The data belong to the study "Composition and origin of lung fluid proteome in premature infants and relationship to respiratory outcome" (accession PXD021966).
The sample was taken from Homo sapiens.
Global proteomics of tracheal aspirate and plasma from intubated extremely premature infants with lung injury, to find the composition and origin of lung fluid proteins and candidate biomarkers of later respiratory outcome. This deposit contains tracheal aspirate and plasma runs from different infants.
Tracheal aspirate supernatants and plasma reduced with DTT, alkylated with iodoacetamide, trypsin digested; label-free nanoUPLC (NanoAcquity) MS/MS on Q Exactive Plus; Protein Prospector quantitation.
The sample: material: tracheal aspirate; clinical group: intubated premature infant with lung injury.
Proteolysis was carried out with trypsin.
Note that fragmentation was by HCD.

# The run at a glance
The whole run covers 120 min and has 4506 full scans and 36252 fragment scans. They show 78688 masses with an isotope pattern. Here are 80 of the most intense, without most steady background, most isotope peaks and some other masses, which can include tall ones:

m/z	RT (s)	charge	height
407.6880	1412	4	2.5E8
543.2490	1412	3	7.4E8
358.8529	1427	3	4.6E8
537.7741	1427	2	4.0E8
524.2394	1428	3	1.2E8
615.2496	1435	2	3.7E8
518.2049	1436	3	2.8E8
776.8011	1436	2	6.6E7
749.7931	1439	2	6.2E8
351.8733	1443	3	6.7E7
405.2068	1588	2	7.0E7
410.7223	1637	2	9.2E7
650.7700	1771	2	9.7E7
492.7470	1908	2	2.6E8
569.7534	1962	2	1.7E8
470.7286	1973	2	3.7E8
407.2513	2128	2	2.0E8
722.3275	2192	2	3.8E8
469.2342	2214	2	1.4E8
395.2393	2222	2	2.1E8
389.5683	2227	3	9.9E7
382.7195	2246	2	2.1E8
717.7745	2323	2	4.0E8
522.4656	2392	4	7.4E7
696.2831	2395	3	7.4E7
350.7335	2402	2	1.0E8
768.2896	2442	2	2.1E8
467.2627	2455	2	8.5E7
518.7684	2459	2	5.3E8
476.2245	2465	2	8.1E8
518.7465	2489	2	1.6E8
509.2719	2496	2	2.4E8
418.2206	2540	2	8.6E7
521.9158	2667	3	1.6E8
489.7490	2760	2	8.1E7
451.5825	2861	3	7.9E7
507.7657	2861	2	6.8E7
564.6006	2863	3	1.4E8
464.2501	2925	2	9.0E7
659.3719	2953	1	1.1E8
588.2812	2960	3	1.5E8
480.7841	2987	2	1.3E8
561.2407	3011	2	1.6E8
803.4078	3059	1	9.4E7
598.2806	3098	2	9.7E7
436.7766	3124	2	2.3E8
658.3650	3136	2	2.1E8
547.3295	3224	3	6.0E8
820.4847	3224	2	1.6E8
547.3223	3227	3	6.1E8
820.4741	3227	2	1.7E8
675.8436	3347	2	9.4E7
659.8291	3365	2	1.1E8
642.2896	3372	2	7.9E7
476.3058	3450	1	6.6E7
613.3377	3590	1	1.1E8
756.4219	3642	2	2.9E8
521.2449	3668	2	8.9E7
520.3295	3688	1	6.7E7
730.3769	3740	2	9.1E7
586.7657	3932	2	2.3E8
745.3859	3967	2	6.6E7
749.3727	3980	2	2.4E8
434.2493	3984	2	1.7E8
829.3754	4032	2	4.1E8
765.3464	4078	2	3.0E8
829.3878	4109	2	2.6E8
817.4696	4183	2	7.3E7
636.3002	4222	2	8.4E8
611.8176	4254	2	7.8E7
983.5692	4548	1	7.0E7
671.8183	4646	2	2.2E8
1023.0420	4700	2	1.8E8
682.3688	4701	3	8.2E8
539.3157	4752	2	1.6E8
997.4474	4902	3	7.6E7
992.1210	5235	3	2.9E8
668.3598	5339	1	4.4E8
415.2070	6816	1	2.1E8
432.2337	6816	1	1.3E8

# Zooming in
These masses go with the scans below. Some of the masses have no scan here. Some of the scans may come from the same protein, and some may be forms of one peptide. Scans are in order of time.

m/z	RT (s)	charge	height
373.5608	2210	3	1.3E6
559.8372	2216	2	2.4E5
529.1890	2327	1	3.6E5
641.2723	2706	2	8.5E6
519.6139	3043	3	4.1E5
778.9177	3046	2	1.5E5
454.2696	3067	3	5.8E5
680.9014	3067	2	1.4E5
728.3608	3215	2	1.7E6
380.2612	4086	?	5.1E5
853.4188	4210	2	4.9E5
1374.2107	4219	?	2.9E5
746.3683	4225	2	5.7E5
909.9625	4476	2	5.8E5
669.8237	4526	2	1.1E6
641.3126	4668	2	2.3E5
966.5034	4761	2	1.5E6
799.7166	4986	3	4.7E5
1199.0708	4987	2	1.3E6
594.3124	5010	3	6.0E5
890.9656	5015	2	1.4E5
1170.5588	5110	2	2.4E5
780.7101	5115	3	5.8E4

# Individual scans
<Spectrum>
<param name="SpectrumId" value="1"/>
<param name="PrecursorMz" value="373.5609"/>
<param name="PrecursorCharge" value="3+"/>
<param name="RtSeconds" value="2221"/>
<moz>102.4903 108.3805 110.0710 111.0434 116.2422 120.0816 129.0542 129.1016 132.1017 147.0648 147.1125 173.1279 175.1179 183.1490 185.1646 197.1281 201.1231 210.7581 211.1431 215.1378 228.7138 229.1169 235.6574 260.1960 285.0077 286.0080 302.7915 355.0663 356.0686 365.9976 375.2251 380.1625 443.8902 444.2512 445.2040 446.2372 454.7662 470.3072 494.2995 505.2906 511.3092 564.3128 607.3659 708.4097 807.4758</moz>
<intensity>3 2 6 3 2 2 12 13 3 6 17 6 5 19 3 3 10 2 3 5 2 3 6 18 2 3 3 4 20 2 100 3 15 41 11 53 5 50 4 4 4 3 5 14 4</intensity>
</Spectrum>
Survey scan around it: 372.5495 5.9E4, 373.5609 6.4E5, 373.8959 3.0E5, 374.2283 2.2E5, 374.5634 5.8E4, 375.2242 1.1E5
Candidate sequences:
1. PLTVTHPVVR (0.99)
Fragment assignments: y(1) at 175.1179; y(4) at 470.3072; y(4)²⁺ at 235.6574; y(5) at 607.3659; y(6) at 708.4097; y(7) at 807.4758; y(8)²⁺ at 454.7662; y(9)²⁺ at 511.3092; b(2) at 211.1431; b(5)-H2O at 494.2995; a(2) at 183.1490; H immonium at 110.0710

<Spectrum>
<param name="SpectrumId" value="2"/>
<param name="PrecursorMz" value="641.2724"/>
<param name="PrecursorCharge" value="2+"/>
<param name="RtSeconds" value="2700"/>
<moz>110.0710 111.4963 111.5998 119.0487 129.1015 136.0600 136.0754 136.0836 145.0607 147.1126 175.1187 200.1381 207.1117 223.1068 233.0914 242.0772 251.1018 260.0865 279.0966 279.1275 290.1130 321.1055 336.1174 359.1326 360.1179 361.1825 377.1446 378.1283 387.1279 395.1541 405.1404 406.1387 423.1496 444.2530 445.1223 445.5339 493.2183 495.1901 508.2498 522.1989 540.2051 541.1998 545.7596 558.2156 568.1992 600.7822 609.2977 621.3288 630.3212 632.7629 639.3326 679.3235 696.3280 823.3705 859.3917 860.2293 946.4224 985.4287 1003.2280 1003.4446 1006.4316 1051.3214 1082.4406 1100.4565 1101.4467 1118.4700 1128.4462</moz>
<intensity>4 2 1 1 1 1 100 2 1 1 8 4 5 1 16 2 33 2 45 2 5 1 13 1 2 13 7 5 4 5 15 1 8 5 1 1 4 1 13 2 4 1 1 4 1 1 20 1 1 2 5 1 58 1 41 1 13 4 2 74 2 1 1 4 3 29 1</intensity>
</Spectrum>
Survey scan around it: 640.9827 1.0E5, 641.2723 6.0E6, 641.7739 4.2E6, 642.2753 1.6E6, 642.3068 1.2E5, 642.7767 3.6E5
Candidate sequences:
1. YDGSYSTFGER (0.99)
Fragment assignments: y(1) at 175.1187; y(3) at 361.1825; y(4) at 508.2498; y(5) at 609.2977; y(6) at 696.3280; y(7) at 859.3917; y(8) at 946.4224; y(9) at 1003.4446; y(10) at 1118.4700; b(2) at 279.0966; b(3) at 336.1174; b(4) at 423.1496; y(9)-H2O at 985.4287; y(9)-H2O²⁺ at 493.2183; y(10)-H2O at 1100.4565; y(10)-NH3 at 1101.4467; b(4)-H2O at 405.1404; b(5)-H2O at 568.1992; a(2) at 251.1018; a(4) at 395.1541; precursor-NH3²⁺ at 632.7629; int. GS at 145.0607; int. DGS-H2O at 242.0772; int. DGS at 260.0865; Y immonium at 136.0754

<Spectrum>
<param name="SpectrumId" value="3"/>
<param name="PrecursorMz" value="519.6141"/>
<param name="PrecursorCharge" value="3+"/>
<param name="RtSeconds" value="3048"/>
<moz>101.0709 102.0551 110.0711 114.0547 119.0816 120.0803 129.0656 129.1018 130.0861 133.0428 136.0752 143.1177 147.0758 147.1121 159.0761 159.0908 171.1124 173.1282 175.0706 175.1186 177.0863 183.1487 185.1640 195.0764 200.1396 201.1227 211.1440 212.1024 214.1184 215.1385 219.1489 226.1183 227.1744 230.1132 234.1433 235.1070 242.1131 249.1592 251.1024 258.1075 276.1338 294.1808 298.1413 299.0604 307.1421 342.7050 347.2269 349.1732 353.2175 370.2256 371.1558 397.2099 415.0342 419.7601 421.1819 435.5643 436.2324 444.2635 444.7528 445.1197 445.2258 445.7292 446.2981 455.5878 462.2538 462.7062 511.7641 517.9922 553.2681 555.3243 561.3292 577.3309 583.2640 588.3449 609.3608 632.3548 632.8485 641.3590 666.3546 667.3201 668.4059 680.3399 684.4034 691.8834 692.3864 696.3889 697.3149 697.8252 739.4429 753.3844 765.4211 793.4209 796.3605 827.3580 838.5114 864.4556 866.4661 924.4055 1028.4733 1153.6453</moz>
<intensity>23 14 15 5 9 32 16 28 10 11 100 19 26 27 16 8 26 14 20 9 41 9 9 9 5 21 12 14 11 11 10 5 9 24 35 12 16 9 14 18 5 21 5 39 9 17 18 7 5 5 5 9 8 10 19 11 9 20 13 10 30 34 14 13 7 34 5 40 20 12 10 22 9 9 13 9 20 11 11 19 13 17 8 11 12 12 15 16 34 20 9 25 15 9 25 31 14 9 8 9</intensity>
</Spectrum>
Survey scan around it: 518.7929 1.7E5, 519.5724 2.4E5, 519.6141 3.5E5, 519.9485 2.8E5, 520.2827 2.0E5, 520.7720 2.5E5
Candidate sequences:
1. SSTQDTVVALHALSK (0.99)
Fragment assignments: y(1) at 147.1121; y(2) at 234.1433; y(3) at 347.2269; y(5) at 555.3243; y(6) at 668.4059; y(7) at 739.4429; y(7)²⁺ at 370.2256; y(8) at 838.5114; y(8)²⁺ at 419.7601; y(11) at 1153.6453; y(11)²⁺ at 577.3309; y(12)²⁺ at 641.3590; y(13)²⁺ at 691.8834; b(2) at 175.0706; y(1)-H2O at 129.1018; y(1)-NH3 at 130.0861; y(4)-NH3²⁺ at 201.1227; y(12)-H2O²⁺ at 632.3548; y(12)-NH3²⁺ at 632.8485; b(3)-H2O at 258.1075; a(2) at 147.0758; Q immonium at 101.0709; H immonium at 110.0711; y(13)²⁺ iso1 at 692.3864

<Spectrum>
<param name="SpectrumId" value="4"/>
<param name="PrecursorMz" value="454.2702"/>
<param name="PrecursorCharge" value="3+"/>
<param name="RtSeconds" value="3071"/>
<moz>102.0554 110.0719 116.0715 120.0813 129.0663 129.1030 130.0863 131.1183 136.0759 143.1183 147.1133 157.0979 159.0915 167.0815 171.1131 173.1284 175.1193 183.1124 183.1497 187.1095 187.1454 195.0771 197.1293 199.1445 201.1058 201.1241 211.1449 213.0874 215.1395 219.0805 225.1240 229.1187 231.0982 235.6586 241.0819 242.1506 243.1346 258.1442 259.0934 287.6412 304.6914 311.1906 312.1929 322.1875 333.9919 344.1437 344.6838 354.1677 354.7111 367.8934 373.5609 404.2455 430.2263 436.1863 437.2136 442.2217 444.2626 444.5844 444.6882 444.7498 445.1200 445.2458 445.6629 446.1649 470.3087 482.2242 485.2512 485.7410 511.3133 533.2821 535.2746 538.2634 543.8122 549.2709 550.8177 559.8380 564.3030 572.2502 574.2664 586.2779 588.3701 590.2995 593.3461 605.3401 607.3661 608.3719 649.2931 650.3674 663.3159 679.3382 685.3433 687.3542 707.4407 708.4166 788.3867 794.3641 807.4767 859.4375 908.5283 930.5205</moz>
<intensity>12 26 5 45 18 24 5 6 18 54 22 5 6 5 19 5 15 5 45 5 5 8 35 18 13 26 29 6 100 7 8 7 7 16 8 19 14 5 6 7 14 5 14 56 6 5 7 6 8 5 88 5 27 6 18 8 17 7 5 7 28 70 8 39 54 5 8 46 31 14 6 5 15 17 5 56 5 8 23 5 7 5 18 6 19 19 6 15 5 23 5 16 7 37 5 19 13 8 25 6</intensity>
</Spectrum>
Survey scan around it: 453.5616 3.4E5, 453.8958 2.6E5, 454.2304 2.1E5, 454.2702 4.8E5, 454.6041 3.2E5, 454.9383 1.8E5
Relative to scan 1, the neutral mass is about 242.13 Da heavier. The peaks in common include scan 1's y(1), y(4), y(4)²⁺, y(5), y(6), y(7) and y(9)²⁺.
Candidate sequences:
1. EIPLTVTHPVVR (0.99)
Fragment assignments: y(1) at 175.1193; y(4) at 470.3087; y(4)²⁺ at 235.6586; y(5) at 607.3661; y(6) at 708.4166; y(6)²⁺ at 354.7111; y(7) at 807.4767; y(7)²⁺ at 404.2455; y(8) at 908.5283; y(9)²⁺ at 511.3133; y(10)²⁺ at 559.8380; y(10)³⁺ at 373.5609; b(2) at 243.1346; b(2)-H2O at 225.1240; a(1) at 102.0554; a(2) at 215.1395; a(3) at 312.1929; H immonium at 110.0719

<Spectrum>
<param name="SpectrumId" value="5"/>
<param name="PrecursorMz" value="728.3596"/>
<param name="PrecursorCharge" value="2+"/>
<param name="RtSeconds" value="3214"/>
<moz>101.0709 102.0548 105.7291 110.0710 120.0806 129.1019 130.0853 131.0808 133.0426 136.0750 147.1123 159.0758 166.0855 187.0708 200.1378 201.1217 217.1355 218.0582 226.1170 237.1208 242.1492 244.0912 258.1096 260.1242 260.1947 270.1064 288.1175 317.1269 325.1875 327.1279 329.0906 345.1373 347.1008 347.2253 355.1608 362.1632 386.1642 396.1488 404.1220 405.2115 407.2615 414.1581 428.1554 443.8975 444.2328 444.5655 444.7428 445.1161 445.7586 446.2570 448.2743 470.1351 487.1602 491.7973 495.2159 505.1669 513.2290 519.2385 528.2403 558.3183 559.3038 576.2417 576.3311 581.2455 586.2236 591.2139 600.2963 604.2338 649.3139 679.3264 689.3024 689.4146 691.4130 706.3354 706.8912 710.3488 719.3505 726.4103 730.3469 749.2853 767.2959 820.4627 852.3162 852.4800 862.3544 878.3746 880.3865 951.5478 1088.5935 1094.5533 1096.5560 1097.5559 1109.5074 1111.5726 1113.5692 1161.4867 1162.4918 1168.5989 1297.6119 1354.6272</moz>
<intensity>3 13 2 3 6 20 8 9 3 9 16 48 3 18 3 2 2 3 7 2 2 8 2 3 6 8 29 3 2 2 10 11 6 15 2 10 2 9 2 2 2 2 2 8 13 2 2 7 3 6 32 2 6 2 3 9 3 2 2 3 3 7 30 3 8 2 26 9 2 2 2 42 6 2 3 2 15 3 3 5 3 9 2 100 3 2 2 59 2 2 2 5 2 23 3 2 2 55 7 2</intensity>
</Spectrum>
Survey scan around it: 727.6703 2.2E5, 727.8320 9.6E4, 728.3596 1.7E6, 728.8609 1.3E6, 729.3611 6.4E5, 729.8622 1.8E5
Candidate sequences:
1. TGEGC(+57.02)VYLQTSLK (0.99)
Fragment assignments: y(1) at 147.1123; y(2) at 260.1947; y(3) at 347.2253; y(4) at 448.2743; y(5) at 576.3311; y(6) at 689.4146; y(7) at 852.4800; y(8) at 951.5478; y(9) at 1111.5726; y(10) at 1168.5989; y(11)²⁺ at 649.3139; b(2) at 159.0758; b(3) at 288.1175; b(4) at 345.1373; b(5) at 505.1669; b(6) at 604.2338; b(7) at 767.2959; b(8) at 880.3865; y(1)-H2O at 129.1019; y(1)-NH3 at 130.0853; y(5)-H2O at 558.3183; y(5)-NH3 at 559.3038; y(9)-NH3 at 1094.5533; b(3)-H2O at 270.1064; b(4)-H2O at 327.1279; b(5)-H2O at 487.1602; b(6)-H2O at 586.2236; b(7)-H2O at 749.2853; a(2) at 131.0808; a(3) at 260.1242; a(6) at 576.2417; precursor-H2O²⁺ at 719.3505; int. GE at 187.0708; int. SL at 201.1217; int. GC(+57.02) at 218.0582; int. LQ at 242.1492; int. GEG at 244.0912; int. GC(+57.02)V at 317.1269; int. EGC(+57.02)-H2O at 329.0906; int. EGC(+57.02) at 347.1008; int. GEGC(+57.02) at 404.1220; int. YLQ at 405.2115; Q immonium at 101.0709; E immonium at 102.0548; C(cam) immonium at 133.0426; Y immonium at 136.0750

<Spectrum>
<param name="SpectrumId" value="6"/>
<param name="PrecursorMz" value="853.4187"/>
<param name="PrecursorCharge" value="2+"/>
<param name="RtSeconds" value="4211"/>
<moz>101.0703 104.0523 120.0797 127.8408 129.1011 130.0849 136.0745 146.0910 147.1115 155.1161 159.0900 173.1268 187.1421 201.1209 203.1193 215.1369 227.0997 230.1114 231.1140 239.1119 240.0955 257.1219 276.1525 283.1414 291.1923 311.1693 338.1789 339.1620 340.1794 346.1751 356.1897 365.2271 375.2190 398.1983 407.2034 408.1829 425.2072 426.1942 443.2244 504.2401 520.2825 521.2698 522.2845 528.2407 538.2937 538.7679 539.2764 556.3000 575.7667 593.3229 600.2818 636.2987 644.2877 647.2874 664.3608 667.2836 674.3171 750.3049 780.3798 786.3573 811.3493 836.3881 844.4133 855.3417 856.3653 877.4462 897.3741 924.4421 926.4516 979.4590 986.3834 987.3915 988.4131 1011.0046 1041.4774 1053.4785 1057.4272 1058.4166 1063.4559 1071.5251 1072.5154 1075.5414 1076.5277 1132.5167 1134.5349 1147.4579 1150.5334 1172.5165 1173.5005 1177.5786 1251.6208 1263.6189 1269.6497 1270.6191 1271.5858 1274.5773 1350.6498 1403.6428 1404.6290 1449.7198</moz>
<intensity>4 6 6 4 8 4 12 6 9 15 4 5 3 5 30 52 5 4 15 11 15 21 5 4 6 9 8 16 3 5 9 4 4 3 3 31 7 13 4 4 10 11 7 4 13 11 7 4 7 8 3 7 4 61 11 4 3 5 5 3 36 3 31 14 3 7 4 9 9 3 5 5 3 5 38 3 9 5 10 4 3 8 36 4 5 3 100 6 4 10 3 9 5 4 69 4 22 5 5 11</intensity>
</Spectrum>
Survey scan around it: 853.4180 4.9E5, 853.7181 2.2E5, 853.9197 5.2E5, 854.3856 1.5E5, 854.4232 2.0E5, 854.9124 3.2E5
Candidate sequences:
1. QQVSLPELPGEYSMK (0.99)
Fragment assignments: y(1) at 147.1115; y(4) at 528.2407; y(7) at 811.3493; y(8) at 924.4421; y(9) at 1053.4785; y(10) at 1150.5334; y(10)²⁺ at 575.7667; y(11) at 1263.6189; y(12) at 1350.6498; y(13) at 1449.7198; b(2) at 257.1219; b(3) at 356.1897; b(4) at 443.2244; b(5) at 556.3000; y(1)-H2O at 129.1011; y(1)-NH3 at 130.0849; y(10)-H2O at 1132.5167; y(14)-H2O²⁺ at 780.3798; b(2)-H2O at 239.1119; b(2)-NH3 at 240.0955; b(3)-H2O at 338.1789; b(3)-NH3 at 339.1620; b(4)-H2O at 425.2072; b(4)-NH3 at 426.1942; b(5)-H2O at 538.2937; b(5)-NH3 at 539.2764; a(1) at 101.0703; precursor-H2O²⁺ at 844.4133; M immonium at 104.0523; Y immonium at 136.0745

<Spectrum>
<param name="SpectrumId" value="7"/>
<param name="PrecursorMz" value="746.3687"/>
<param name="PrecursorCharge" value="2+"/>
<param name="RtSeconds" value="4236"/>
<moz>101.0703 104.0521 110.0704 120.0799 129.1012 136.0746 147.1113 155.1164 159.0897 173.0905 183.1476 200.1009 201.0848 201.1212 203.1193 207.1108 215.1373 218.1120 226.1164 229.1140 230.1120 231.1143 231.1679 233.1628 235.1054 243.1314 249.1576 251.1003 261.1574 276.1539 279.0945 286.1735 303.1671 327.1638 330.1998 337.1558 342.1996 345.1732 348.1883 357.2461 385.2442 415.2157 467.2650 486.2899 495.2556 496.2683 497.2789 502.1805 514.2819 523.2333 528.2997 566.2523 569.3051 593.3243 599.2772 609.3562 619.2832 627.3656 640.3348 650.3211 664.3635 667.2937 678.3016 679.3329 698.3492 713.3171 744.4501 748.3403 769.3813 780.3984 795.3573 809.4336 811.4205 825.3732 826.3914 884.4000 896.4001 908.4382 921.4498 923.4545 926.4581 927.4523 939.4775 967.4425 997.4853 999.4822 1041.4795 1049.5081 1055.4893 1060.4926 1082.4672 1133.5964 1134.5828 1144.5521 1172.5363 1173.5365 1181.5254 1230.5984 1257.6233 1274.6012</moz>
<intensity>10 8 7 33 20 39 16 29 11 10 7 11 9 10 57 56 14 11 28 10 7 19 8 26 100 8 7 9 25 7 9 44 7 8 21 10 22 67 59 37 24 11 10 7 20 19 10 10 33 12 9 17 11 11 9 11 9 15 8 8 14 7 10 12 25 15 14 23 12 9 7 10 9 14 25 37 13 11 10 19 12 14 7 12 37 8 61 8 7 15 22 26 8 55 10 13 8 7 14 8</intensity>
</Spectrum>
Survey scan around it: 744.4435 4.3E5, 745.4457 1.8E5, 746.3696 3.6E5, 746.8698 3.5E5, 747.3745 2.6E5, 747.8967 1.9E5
Candidate sequences:
1. AYIFIDEAHITQA (0.99)
Fragment assignments: y(2) at 218.1120; y(5) at 569.3051; y(6) at 640.3348; y(7) at 769.3813; y(8) at 884.4000; y(9) at 997.4853; y(10) at 1144.5521; y(11) at 1257.6233; b(2) at 235.1054; b(3) at 348.1883; b(4) at 495.2556; b(8) at 923.4545; b(9) at 1060.4926; y(2)-H2O at 200.1009; y(2)-NH3 at 201.0848; y(4)-NH3 at 415.2157; a(2) at 207.1108; Q immonium at 101.0703; H immonium at 110.0704; F immonium at 120.0799; Y immonium at 136.0746

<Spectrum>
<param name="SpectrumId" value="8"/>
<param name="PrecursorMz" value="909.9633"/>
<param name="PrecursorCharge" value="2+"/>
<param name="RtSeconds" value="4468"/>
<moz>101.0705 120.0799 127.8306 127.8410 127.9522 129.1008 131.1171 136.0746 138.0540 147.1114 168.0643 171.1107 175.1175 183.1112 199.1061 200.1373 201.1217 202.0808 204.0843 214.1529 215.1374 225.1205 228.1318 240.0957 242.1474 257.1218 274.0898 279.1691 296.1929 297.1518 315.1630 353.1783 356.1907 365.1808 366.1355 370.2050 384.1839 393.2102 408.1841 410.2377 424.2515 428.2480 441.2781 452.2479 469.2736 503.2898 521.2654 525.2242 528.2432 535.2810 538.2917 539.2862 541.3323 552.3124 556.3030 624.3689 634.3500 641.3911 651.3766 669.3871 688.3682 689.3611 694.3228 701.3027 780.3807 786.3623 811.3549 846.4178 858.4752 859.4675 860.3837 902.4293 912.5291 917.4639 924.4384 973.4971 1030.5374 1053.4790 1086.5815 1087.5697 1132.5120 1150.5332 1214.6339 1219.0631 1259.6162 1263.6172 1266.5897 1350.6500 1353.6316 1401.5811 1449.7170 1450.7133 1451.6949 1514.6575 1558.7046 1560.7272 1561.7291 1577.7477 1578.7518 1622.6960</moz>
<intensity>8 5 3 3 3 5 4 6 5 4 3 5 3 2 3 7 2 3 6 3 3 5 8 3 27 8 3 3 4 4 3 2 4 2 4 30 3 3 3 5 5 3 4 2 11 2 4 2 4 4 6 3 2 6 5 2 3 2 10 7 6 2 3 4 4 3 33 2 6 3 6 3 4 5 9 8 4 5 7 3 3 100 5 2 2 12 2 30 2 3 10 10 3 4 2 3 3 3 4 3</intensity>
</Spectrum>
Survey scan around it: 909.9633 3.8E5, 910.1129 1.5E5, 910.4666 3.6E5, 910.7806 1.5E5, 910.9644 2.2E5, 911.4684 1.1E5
Relative to scan 6, this peptide measures about 113.09 Da heavier. Recurring here: scan 6's y(4), y(7), y(8), y(9), y(10), y(11), y(12) and y(13). Moved by the same mass: that scan's b(2) to 370.2050 (b(3) here), b(3) to 469.2736 (b(4) here), b(4) to 556.3030 (b(5) here), b(5) to 669.3871 (b(6) here).
Candidate sequences:
1. LQQVSLPELPGEYSMK (0.99)
Fragment assignments: y(1) at 147.1114; y(3) at 365.1808; y(4) at 528.2432; y(7) at 811.3549; y(8) at 924.4384; y(9) at 1053.4790; y(10) at 1150.5332; y(11) at 1263.6172; y(12) at 1350.6500; y(13) at 1449.7170; b(2) at 242.1474; b(3) at 370.2050; b(4) at 469.2736; b(5) at 556.3030; b(6) at 669.3871; y(1)-H2O at 129.1008; y(14)-H2O²⁺ at 780.3807; b(2)-NH3 at 225.1205; b(3)-NH3 at 353.1783; b(4)-NH3 at 452.2479; b(5)-H2O at 538.2917; b(6)-H2O at 651.3766; a(2) at 214.1529; a(4) at 441.2781; a(6) at 641.3911; int. SL-H2O at 183.1112; int. QV-CO at 200.1373; int. SL at 201.1217; int. QV at 228.1318; int. QQ at 257.1218; int. QVS-H2O at 297.1518; int. QVS at 315.1630; int. QQV at 356.1907; int. QVSL at 428.2480; Q immonium at 101.0705; Y immonium at 136.0746; y(13) iso1 at 1450.7133

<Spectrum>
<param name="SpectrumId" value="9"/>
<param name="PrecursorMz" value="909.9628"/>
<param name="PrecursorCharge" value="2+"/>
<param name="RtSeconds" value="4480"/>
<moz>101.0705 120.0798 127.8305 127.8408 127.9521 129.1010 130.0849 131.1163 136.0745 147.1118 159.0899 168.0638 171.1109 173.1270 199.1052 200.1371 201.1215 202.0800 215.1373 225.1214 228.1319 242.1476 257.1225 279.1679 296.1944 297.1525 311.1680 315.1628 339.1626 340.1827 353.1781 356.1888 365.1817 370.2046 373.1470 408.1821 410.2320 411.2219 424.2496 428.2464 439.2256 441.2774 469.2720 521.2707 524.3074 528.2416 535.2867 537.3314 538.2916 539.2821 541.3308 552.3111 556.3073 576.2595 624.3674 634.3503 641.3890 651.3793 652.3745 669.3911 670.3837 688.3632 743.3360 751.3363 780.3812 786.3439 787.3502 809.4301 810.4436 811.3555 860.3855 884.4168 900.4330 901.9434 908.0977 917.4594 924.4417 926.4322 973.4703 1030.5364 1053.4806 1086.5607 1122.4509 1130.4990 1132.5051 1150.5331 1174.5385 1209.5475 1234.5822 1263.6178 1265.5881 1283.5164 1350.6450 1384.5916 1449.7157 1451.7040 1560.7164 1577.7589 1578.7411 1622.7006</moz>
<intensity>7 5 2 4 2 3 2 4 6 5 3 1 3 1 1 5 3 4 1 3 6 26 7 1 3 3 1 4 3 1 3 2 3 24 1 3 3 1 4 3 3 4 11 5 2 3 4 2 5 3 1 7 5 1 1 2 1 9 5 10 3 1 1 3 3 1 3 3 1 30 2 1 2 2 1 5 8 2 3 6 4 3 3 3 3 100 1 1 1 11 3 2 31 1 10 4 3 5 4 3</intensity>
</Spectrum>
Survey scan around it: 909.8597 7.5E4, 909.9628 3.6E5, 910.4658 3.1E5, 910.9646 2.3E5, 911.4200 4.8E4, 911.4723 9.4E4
The same precursor as scan 8 and at about the same time. The peaks in common include scan 8's y(4), y(7), y(8), y(9), y(10), y(11), y(12) and y(13).
Candidate sequences:
1. LQQVSLPELPGEYSMK (0.99)
Fragment assignments: y(1) at 147.1118; y(3) at 365.1817; y(4) at 528.2416; y(7) at 811.3555; y(8) at 924.4417; y(9) at 1053.4806; y(10) at 1150.5331; y(11) at 1263.6178; y(12) at 1350.6450; y(13) at 1449.7157; y(14) at 1577.7589; b(2) at 242.1476; b(3) at 370.2046; b(4) at 469.2720; b(5) at 556.3073; b(6) at 669.3911; y(1)-H2O at 129.1010; y(1)-NH3 at 130.0849; y(14)-H2O²⁺ at 780.3812; b(2)-NH3 at 225.1214; b(3)-NH3 at 353.1781; b(5)-H2O at 538.2916; b(5)-NH3 at 539.2821; b(6)-H2O at 651.3793; a(4) at 441.2774; a(6) at 641.3890; int. SL-CO at 173.1270; int. QV-CO at 200.1371; int. SL at 201.1215; int. QV at 228.1319; int. QQ at 257.1225; int. QVS-H2O at 297.1525; int. QVS at 315.1628; int. LPE at 340.1827; int. QQV at 356.1888; int. QVSL at 428.2464; Q immonium at 101.0705; Y immonium at 136.0745

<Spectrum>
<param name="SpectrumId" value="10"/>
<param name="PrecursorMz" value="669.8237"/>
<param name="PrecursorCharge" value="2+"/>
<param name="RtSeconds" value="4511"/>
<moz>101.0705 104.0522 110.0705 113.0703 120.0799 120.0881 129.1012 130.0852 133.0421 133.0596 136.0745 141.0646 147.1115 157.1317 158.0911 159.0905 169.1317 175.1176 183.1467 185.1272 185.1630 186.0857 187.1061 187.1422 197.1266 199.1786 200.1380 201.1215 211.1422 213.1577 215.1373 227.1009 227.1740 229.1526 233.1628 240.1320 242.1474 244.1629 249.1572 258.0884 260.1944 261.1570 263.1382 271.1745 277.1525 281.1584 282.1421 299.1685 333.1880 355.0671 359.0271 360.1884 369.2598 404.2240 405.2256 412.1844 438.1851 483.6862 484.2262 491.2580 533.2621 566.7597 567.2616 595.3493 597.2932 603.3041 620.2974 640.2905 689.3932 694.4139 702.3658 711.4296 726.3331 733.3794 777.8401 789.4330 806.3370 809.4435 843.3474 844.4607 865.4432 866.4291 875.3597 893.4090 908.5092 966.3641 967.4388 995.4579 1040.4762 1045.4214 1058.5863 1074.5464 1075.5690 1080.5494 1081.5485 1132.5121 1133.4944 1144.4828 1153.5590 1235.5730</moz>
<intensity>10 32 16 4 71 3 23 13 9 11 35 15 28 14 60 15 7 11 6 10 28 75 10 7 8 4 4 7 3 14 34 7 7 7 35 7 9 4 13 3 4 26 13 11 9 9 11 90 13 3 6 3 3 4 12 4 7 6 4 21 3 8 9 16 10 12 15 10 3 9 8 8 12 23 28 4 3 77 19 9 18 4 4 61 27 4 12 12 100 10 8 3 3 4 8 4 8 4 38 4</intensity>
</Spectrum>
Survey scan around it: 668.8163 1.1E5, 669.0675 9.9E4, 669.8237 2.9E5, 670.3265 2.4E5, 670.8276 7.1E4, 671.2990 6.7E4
Candidate sequences:
1. NALFC(+57.02)LESAWK (0.99)
Fragment assignments: y(1) at 147.1115; y(2) at 333.1880; y(3) at 404.2240; y(4) at 491.2580; y(5) at 620.2974; y(6) at 733.3794; y(7) at 893.4090; y(8) at 1040.4762; y(9) at 1153.5590; b(2) at 186.0857; b(3) at 299.1685; y(1)-H2O at 129.1012; y(1)-NH3 at 130.0852; b(3)-H2O at 281.1584; b(3)-NH3 at 282.1421; a(2) at 158.0911; a(3) at 271.1745; int. AL-CO at 157.1317; int. AL at 185.1272; int. LF-CO at 233.1628; int. LF at 261.1570; F immonium at 120.0799; C(cam) immonium at 133.0421; W immonium at 159.0905

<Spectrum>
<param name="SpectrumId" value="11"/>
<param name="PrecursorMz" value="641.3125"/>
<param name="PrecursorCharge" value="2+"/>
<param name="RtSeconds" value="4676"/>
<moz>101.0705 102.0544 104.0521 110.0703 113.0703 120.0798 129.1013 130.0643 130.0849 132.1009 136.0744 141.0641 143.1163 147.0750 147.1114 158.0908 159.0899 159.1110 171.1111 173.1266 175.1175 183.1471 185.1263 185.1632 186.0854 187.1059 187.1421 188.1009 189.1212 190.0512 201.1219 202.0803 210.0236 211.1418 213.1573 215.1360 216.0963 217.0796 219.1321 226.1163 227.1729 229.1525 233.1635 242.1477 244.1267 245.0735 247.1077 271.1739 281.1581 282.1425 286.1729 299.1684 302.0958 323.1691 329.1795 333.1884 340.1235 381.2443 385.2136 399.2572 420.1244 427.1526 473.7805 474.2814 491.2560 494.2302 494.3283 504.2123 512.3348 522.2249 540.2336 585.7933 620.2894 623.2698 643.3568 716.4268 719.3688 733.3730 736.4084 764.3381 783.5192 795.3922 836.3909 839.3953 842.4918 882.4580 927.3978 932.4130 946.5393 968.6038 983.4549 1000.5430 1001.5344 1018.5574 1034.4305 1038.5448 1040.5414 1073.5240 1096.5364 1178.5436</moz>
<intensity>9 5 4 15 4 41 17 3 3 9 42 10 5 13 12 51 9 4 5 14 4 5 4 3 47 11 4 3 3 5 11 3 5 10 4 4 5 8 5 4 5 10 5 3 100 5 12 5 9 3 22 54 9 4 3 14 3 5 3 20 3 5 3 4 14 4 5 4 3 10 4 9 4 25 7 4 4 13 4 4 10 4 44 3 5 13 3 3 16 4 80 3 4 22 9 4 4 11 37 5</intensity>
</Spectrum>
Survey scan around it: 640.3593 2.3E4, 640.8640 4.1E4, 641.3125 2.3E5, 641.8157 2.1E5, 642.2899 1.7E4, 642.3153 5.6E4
Compared with scan 10, the neutral mass is about 57.02 Da lighter. The peaks in common include that scan's b(2), b(3), y(1), y(2), y(4) and y(6). Shifted by that mass: scan 10's y(7) to 836.3909, y(8) to 983.4549, y(9) to 1096.5364.
Candidate sequences:
1. NALFCLESAWK (0.99)
Fragment assignments: y(1) at 147.1114; y(2) at 333.1884; y(4) at 491.2560; y(6) at 733.3730; y(7) at 836.3909; y(8) at 983.4549; y(9) at 1096.5364; b(2) at 186.0854; b(3) at 299.1684; y(1)-H2O at 129.1013; y(1)-NH3 at 130.0849; b(3)-H2O at 281.1581; b(3)-NH3 at 282.1425; b(9)-NH3 at 932.4130; a(2) at 158.0908; a(3) at 271.1739; E immonium at 102.0544; F immonium at 120.0798; W immonium at 159.0899

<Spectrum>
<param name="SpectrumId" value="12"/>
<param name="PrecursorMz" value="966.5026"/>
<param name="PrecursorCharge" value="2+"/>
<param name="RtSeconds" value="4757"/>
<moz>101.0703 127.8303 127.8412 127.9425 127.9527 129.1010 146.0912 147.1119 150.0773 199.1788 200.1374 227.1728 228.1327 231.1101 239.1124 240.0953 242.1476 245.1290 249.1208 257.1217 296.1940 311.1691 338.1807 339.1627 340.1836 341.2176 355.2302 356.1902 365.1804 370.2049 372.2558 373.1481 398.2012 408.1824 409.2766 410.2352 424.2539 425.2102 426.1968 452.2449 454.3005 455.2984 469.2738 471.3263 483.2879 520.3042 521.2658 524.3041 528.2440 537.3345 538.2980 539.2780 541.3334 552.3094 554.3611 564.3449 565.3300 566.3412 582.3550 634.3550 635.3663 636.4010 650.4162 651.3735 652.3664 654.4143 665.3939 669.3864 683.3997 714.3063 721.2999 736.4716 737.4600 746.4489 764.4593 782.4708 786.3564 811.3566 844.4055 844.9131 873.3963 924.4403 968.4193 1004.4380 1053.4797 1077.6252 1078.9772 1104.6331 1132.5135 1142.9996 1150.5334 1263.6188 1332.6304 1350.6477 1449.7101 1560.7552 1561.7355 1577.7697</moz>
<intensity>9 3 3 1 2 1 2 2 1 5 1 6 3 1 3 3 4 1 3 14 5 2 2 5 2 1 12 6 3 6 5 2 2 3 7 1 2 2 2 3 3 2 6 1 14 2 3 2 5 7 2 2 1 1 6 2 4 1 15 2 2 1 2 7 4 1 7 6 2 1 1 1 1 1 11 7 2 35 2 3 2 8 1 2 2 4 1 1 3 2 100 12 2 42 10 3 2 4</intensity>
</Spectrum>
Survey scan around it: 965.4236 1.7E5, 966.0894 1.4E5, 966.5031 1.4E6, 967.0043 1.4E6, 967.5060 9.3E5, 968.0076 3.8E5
Against scan 8, the neutral mass is about 113.08 Da heavier. The peaks in common include that scan's y(4), y(7), y(8), y(9), y(10), y(11), y(12) and y(13). Moved by the same mass: scan 8's b(2) to 355.2302 (b(3) here), b(3) to 483.2879 (b(4) here), b(4) to 582.3550 (b(5) here), b(5) to 669.3864 (b(6) here), b(6) to 782.4708 (b(7) here).
Candidate sequences:
1. LLQQVSLPELPGEYSMK (0.99)
Fragment assignments: y(1) at 147.1119; y(3) at 365.1804; y(4) at 528.2440; y(6) at 714.3063; y(7) at 811.3566; y(8) at 924.4403; y(9) at 1053.4797; y(10) at 1150.5334; y(11) at 1263.6188; y(12) at 1350.6477; y(13) at 1449.7101; y(14) at 1577.7697; b(2) at 227.1728; b(3) at 355.2302; b(4) at 483.2879; b(5) at 582.3550; b(6) at 669.3864; b(7) at 782.4708; y(1)-H2O at 129.1010; y(10)-H2O at 1132.5135; y(12)-H2O at 1332.6304; y(14)-NH3 at 1560.7552; y(15)-H2O²⁺ at 844.4055; y(15)-NH3²⁺ at 844.9131; b(5)-H2O at 564.3449; b(5)-NH3 at 565.3300; b(6)-H2O at 651.3735; b(6)-NH3 at 652.3664; b(7)-H2O at 764.4593; a(2) at 199.1788; a(5) at 554.3611; int. QV-CO at 200.1374; int. QV at 228.1327; int. LQ at 242.1476; int. QQ at 257.1217; int. LPE at 340.1836; int. QQV at 356.1902; int. LQQ at 370.2049; int. LQQV at 469.2738; Q immonium at 101.0703

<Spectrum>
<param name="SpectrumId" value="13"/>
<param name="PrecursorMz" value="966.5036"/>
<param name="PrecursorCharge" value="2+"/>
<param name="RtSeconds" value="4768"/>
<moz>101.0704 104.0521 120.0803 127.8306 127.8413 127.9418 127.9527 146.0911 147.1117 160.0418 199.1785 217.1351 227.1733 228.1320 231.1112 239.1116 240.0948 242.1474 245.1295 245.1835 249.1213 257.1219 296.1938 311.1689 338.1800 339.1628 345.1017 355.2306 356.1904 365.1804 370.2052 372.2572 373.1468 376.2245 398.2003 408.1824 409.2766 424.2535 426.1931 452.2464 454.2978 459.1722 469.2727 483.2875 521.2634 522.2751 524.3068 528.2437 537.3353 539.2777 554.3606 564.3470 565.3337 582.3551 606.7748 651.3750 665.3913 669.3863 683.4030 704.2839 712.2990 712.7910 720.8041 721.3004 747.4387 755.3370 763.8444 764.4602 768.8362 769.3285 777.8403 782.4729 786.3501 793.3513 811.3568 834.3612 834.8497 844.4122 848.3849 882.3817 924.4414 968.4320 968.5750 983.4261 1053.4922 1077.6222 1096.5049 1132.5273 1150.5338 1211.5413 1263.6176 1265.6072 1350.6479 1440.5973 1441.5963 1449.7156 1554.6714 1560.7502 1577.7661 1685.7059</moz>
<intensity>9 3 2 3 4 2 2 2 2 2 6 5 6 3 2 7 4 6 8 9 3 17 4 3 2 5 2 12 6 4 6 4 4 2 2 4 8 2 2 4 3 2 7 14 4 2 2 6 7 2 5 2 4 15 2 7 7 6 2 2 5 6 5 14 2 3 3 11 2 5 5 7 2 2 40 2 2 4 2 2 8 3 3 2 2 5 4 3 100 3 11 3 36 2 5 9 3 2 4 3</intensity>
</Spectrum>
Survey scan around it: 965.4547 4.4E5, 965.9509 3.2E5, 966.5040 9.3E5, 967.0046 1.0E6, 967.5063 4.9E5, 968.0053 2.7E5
Same precursor as scan 12 and at about the same time. The peaks in common include scan 12's y(4), y(7), y(8), y(10), y(11), y(12), y(13) and y(14).
Candidate sequences:
1. LLQQVSLPELPGEYSMK (0.99)
Fragment assignments: y(1) at 147.1117; y(3) at 365.1804; y(4) at 528.2437; y(7) at 811.3568; y(8) at 924.4414; y(10) at 1150.5338; y(11) at 1263.6176; y(12) at 1350.6479; y(13) at 1449.7156; y(14) at 1577.7661; b(2) at 227.1733; b(3) at 355.2306; b(4) at 483.2875; b(5) at 582.3551; b(6) at 669.3863; b(7) at 782.4729; y(7)-H2O at 793.3513; y(10)-H2O at 1132.5273; y(14)-NH3 at 1560.7502; y(15)-H2O²⁺ at 844.4122; b(5)-H2O at 564.3470; b(5)-NH3 at 565.3337; b(6)-H2O at 651.3750; b(7)-H2O at 764.4602; a(2) at 199.1785; a(5) at 554.3606; int. QV at 228.1320; int. LQ at 242.1474; int. QQ at 257.1219; int. QQV at 356.1904; int. LQQ at 370.2052; int. LQQV at 469.2727; Q immonium at 101.0704; M immonium at 104.0521

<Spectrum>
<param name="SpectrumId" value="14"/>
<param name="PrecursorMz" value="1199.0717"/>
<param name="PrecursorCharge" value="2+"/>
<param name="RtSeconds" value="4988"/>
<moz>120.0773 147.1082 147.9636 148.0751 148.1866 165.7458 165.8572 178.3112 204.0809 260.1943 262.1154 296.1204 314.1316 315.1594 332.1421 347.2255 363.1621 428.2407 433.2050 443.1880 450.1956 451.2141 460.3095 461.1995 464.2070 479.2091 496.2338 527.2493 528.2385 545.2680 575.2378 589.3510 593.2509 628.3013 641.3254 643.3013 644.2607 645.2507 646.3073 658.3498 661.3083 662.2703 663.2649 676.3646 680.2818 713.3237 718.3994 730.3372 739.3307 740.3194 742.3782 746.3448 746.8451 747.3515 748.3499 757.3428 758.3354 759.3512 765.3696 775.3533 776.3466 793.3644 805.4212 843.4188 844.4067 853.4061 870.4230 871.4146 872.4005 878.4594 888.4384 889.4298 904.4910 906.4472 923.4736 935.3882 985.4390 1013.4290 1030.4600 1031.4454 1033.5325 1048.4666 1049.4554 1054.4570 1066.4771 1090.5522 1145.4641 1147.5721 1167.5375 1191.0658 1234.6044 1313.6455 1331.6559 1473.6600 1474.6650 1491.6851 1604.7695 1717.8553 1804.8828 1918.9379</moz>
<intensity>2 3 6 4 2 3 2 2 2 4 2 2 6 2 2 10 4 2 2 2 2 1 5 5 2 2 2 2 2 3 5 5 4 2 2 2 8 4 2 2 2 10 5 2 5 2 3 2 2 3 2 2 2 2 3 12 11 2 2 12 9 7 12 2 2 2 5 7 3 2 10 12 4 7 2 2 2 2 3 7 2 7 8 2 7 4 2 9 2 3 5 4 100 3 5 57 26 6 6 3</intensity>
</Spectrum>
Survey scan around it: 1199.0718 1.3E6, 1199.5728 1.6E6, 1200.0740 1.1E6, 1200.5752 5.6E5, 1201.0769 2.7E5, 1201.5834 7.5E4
Candidate sequences:
1. ETTFNSLLC(+57.02)PSGGEVSEELSLK (0.99)
Fragment assignments: y(2) at 260.1943; y(3) at 347.2255; y(4) at 460.3095; y(5) at 589.3510; y(7) at 805.4212; y(8) at 904.4910; y(9) at 1033.5325; y(10) at 1090.5522; y(11) at 1147.5721; y(12) at 1234.6044; y(13) at 1331.6559; y(14) at 1491.6851; y(14)²⁺ at 746.3448; y(15) at 1604.7695; y(16) at 1717.8553; y(17) at 1804.8828; y(18) at 1918.9379; b(3) at 332.1421; b(4) at 479.2091; b(5) at 593.2509; b(6) at 680.2818; b(7) at 793.3644; b(8) at 906.4472; b(9) at 1066.4771; y(13)-H2O at 1313.6455; y(14)-NH3 at 1474.6650; b(3)-H2O at 314.1316; b(4)-H2O at 461.1995; b(5)-H2O at 575.2378; b(6)-H2O at 662.2703; b(7)-H2O at 775.3533; b(8)-H2O at 888.4384; b(8)-NH3 at 889.4298; b(9)-H2O at 1048.4666; b(9)-NH3 at 1049.4554; a(4) at 451.2141; a(7) at 765.3696; a(8) at 878.4594; int. FN at 262.1154; int. TFN at 363.1621; int. TFNS at 450.1956; int. TTFN at 464.2070; F immonium at 120.0773; y(14)²⁺ iso1 at 746.8451; y(14)²⁺ iso2 at 747.3515

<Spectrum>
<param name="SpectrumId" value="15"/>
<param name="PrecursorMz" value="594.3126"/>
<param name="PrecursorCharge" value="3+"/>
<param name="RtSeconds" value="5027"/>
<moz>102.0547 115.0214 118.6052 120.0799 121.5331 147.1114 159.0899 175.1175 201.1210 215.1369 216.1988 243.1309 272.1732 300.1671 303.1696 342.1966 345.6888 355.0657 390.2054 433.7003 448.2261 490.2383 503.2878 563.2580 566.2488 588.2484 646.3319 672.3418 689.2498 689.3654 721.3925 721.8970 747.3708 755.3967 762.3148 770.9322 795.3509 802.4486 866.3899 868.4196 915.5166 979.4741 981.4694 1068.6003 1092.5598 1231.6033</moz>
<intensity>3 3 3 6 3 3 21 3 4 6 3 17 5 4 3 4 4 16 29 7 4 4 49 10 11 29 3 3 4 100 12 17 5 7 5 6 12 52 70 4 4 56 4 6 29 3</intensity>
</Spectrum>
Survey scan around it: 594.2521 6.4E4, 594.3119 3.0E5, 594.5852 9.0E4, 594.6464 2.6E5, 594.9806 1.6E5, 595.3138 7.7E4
Candidate sequences:
1. DEAHITQALIWLSQR (0.99)
Fragment assignments: y(1) at 175.1175; y(2) at 303.1696; y(3) at 390.2054; y(4) at 503.2878; y(5) at 689.3654; y(6) at 802.4486; b(5) at 566.2488; b(7) at 795.3509; b(8) at 866.3899; b(8)²⁺ at 433.7003; b(9) at 979.4741; b(9)²⁺ at 490.2383; b(10) at 1092.5598; y(5)-NH3 at 672.3418; int. LS at 201.1210; int. IT at 215.1369; int. IW-CO at 272.1732; int. IW at 300.1671; E immonium at 102.0547; W immonium at 159.0899

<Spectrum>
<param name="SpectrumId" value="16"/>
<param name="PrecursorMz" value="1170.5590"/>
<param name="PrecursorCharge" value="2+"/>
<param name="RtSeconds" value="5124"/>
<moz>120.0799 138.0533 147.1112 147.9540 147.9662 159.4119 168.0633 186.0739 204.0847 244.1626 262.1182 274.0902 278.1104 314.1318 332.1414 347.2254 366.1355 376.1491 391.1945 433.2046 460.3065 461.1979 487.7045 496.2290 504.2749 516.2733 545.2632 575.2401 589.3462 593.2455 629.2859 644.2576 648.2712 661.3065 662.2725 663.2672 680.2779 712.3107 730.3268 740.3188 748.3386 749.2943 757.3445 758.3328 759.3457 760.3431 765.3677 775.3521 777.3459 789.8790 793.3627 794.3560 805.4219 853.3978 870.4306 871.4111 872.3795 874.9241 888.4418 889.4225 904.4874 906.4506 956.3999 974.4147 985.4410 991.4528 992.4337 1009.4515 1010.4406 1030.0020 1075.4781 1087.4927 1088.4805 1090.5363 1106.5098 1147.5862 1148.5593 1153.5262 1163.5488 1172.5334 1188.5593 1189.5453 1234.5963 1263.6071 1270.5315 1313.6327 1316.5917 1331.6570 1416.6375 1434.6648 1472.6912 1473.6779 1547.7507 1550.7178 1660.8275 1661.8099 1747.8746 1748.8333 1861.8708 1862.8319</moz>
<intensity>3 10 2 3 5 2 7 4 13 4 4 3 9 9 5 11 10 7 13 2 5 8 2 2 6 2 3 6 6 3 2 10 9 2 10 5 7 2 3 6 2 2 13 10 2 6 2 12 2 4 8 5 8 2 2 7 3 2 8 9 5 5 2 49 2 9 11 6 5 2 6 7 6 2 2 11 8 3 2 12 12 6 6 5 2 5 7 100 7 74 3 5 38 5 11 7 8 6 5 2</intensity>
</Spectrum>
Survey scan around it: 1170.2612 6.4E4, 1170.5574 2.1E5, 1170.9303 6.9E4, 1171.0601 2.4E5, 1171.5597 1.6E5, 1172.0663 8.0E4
Compared with scan 14, this peptide measures about 57.03 Da lighter. The peaks in common include that scan's y(4), y(5), y(7), y(8), y(10), y(11), y(12) and y(13). Shifted by that mass: scan 14's b(9) to 1009.4515, y(14) to 1434.6648, y(15) to 1547.7507, y(16) to 1660.8275, y(17) to 1747.8746.
Candidate sequences:
1. ETTFNSLLCPSGGEVSEELSLK (0.99)
Fragment assignments: y(1) at 147.1112; y(3) at 347.2254; y(4) at 460.3065; y(5) at 589.3462; y(7) at 805.4219; y(8) at 904.4874; y(10) at 1090.5363; y(11) at 1147.5862; y(12) at 1234.5963; y(13) at 1331.6570; y(14) at 1434.6648; y(15) at 1547.7507; y(16) at 1660.8275; y(17) at 1747.8746; y(18) at 1861.8708; b(3) at 332.1414; b(5) at 593.2455; b(6) at 680.2779; b(7) at 793.3627; b(8) at 906.4506; b(9) at 1009.4515; b(10) at 1106.5098; y(13)-H2O at 1313.6327; y(14)-H2O at 1416.6375; y(15)-H2O²⁺ at 765.3677; b(3)-H2O at 314.1318; b(4)-H2O at 461.1979; b(5)-H2O at 575.2401; b(6)-H2O at 662.2725; b(6)-NH3 at 663.2672; b(7)-H2O at 775.3521; b(8)-H2O at 888.4418; b(8)-NH3 at 889.4225; b(9)-H2O at 991.4528; b(9)-NH3 at 992.4337; b(10)-H2O at 1088.4805; int. FN at 262.1182; F immonium at 120.0799

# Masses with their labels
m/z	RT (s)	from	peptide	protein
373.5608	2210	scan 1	PLTVTHPVVR	A2M
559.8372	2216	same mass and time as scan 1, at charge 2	PLTVTHPVVR	A2M
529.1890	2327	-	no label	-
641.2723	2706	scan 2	YDGSYSTFGER	A2M
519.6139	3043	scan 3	SSTQDTVVALHALSK	A2M
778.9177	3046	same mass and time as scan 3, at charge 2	SSTQDTVVALHALSK	A2M
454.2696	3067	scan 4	EIPLTVTHPVVR	A2M
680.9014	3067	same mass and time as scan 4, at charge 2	EIPLTVTHPVVR	A2M
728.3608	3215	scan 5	TGEGC(+57.02)VYLQTSLK	A2M
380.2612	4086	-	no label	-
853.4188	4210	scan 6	QQVSLPELPGEYSMK	A2M
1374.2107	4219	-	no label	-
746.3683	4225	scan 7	AYIFIDEAHITQA	A2M
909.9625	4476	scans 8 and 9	LQQVSLPELPGEYSMK	A2M
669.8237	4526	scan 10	NALFC(+57.02)LESAWK	A2M
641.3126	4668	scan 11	NALFCLESAWK	A2M
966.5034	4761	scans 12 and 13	LLQQVSLPELPGEYSMK	A2M
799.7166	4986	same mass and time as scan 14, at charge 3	ETTFNSLLC(+57.02)PSGGEVSEELSLK	A2M
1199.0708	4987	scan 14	ETTFNSLLC(+57.02)PSGGEVSEELSLK	A2M
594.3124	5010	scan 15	DEAHITQALIWLSQR	A2M
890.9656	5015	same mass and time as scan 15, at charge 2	DEAHITQALIWLSQR	A2M
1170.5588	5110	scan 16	ETTFNSLLCPSGGEVSEELSLK	A2M
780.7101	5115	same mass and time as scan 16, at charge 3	ETTFNSLLCPSGGEVSEELSLK	A2M

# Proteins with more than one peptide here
- Scans 1, 2, 3, 4, 5, 6, 7, 8, 9, 10, 11, 12, 13, 14, 15 and 16: 12 peptides of Alpha-2-macroglobulin (A2M, P01023). These scans cover residues 913-934, 1021-1031, 1054-1073, 1111-1133, 1249-1263, 1299-1315 and 1317-1329 of its 1474 residues.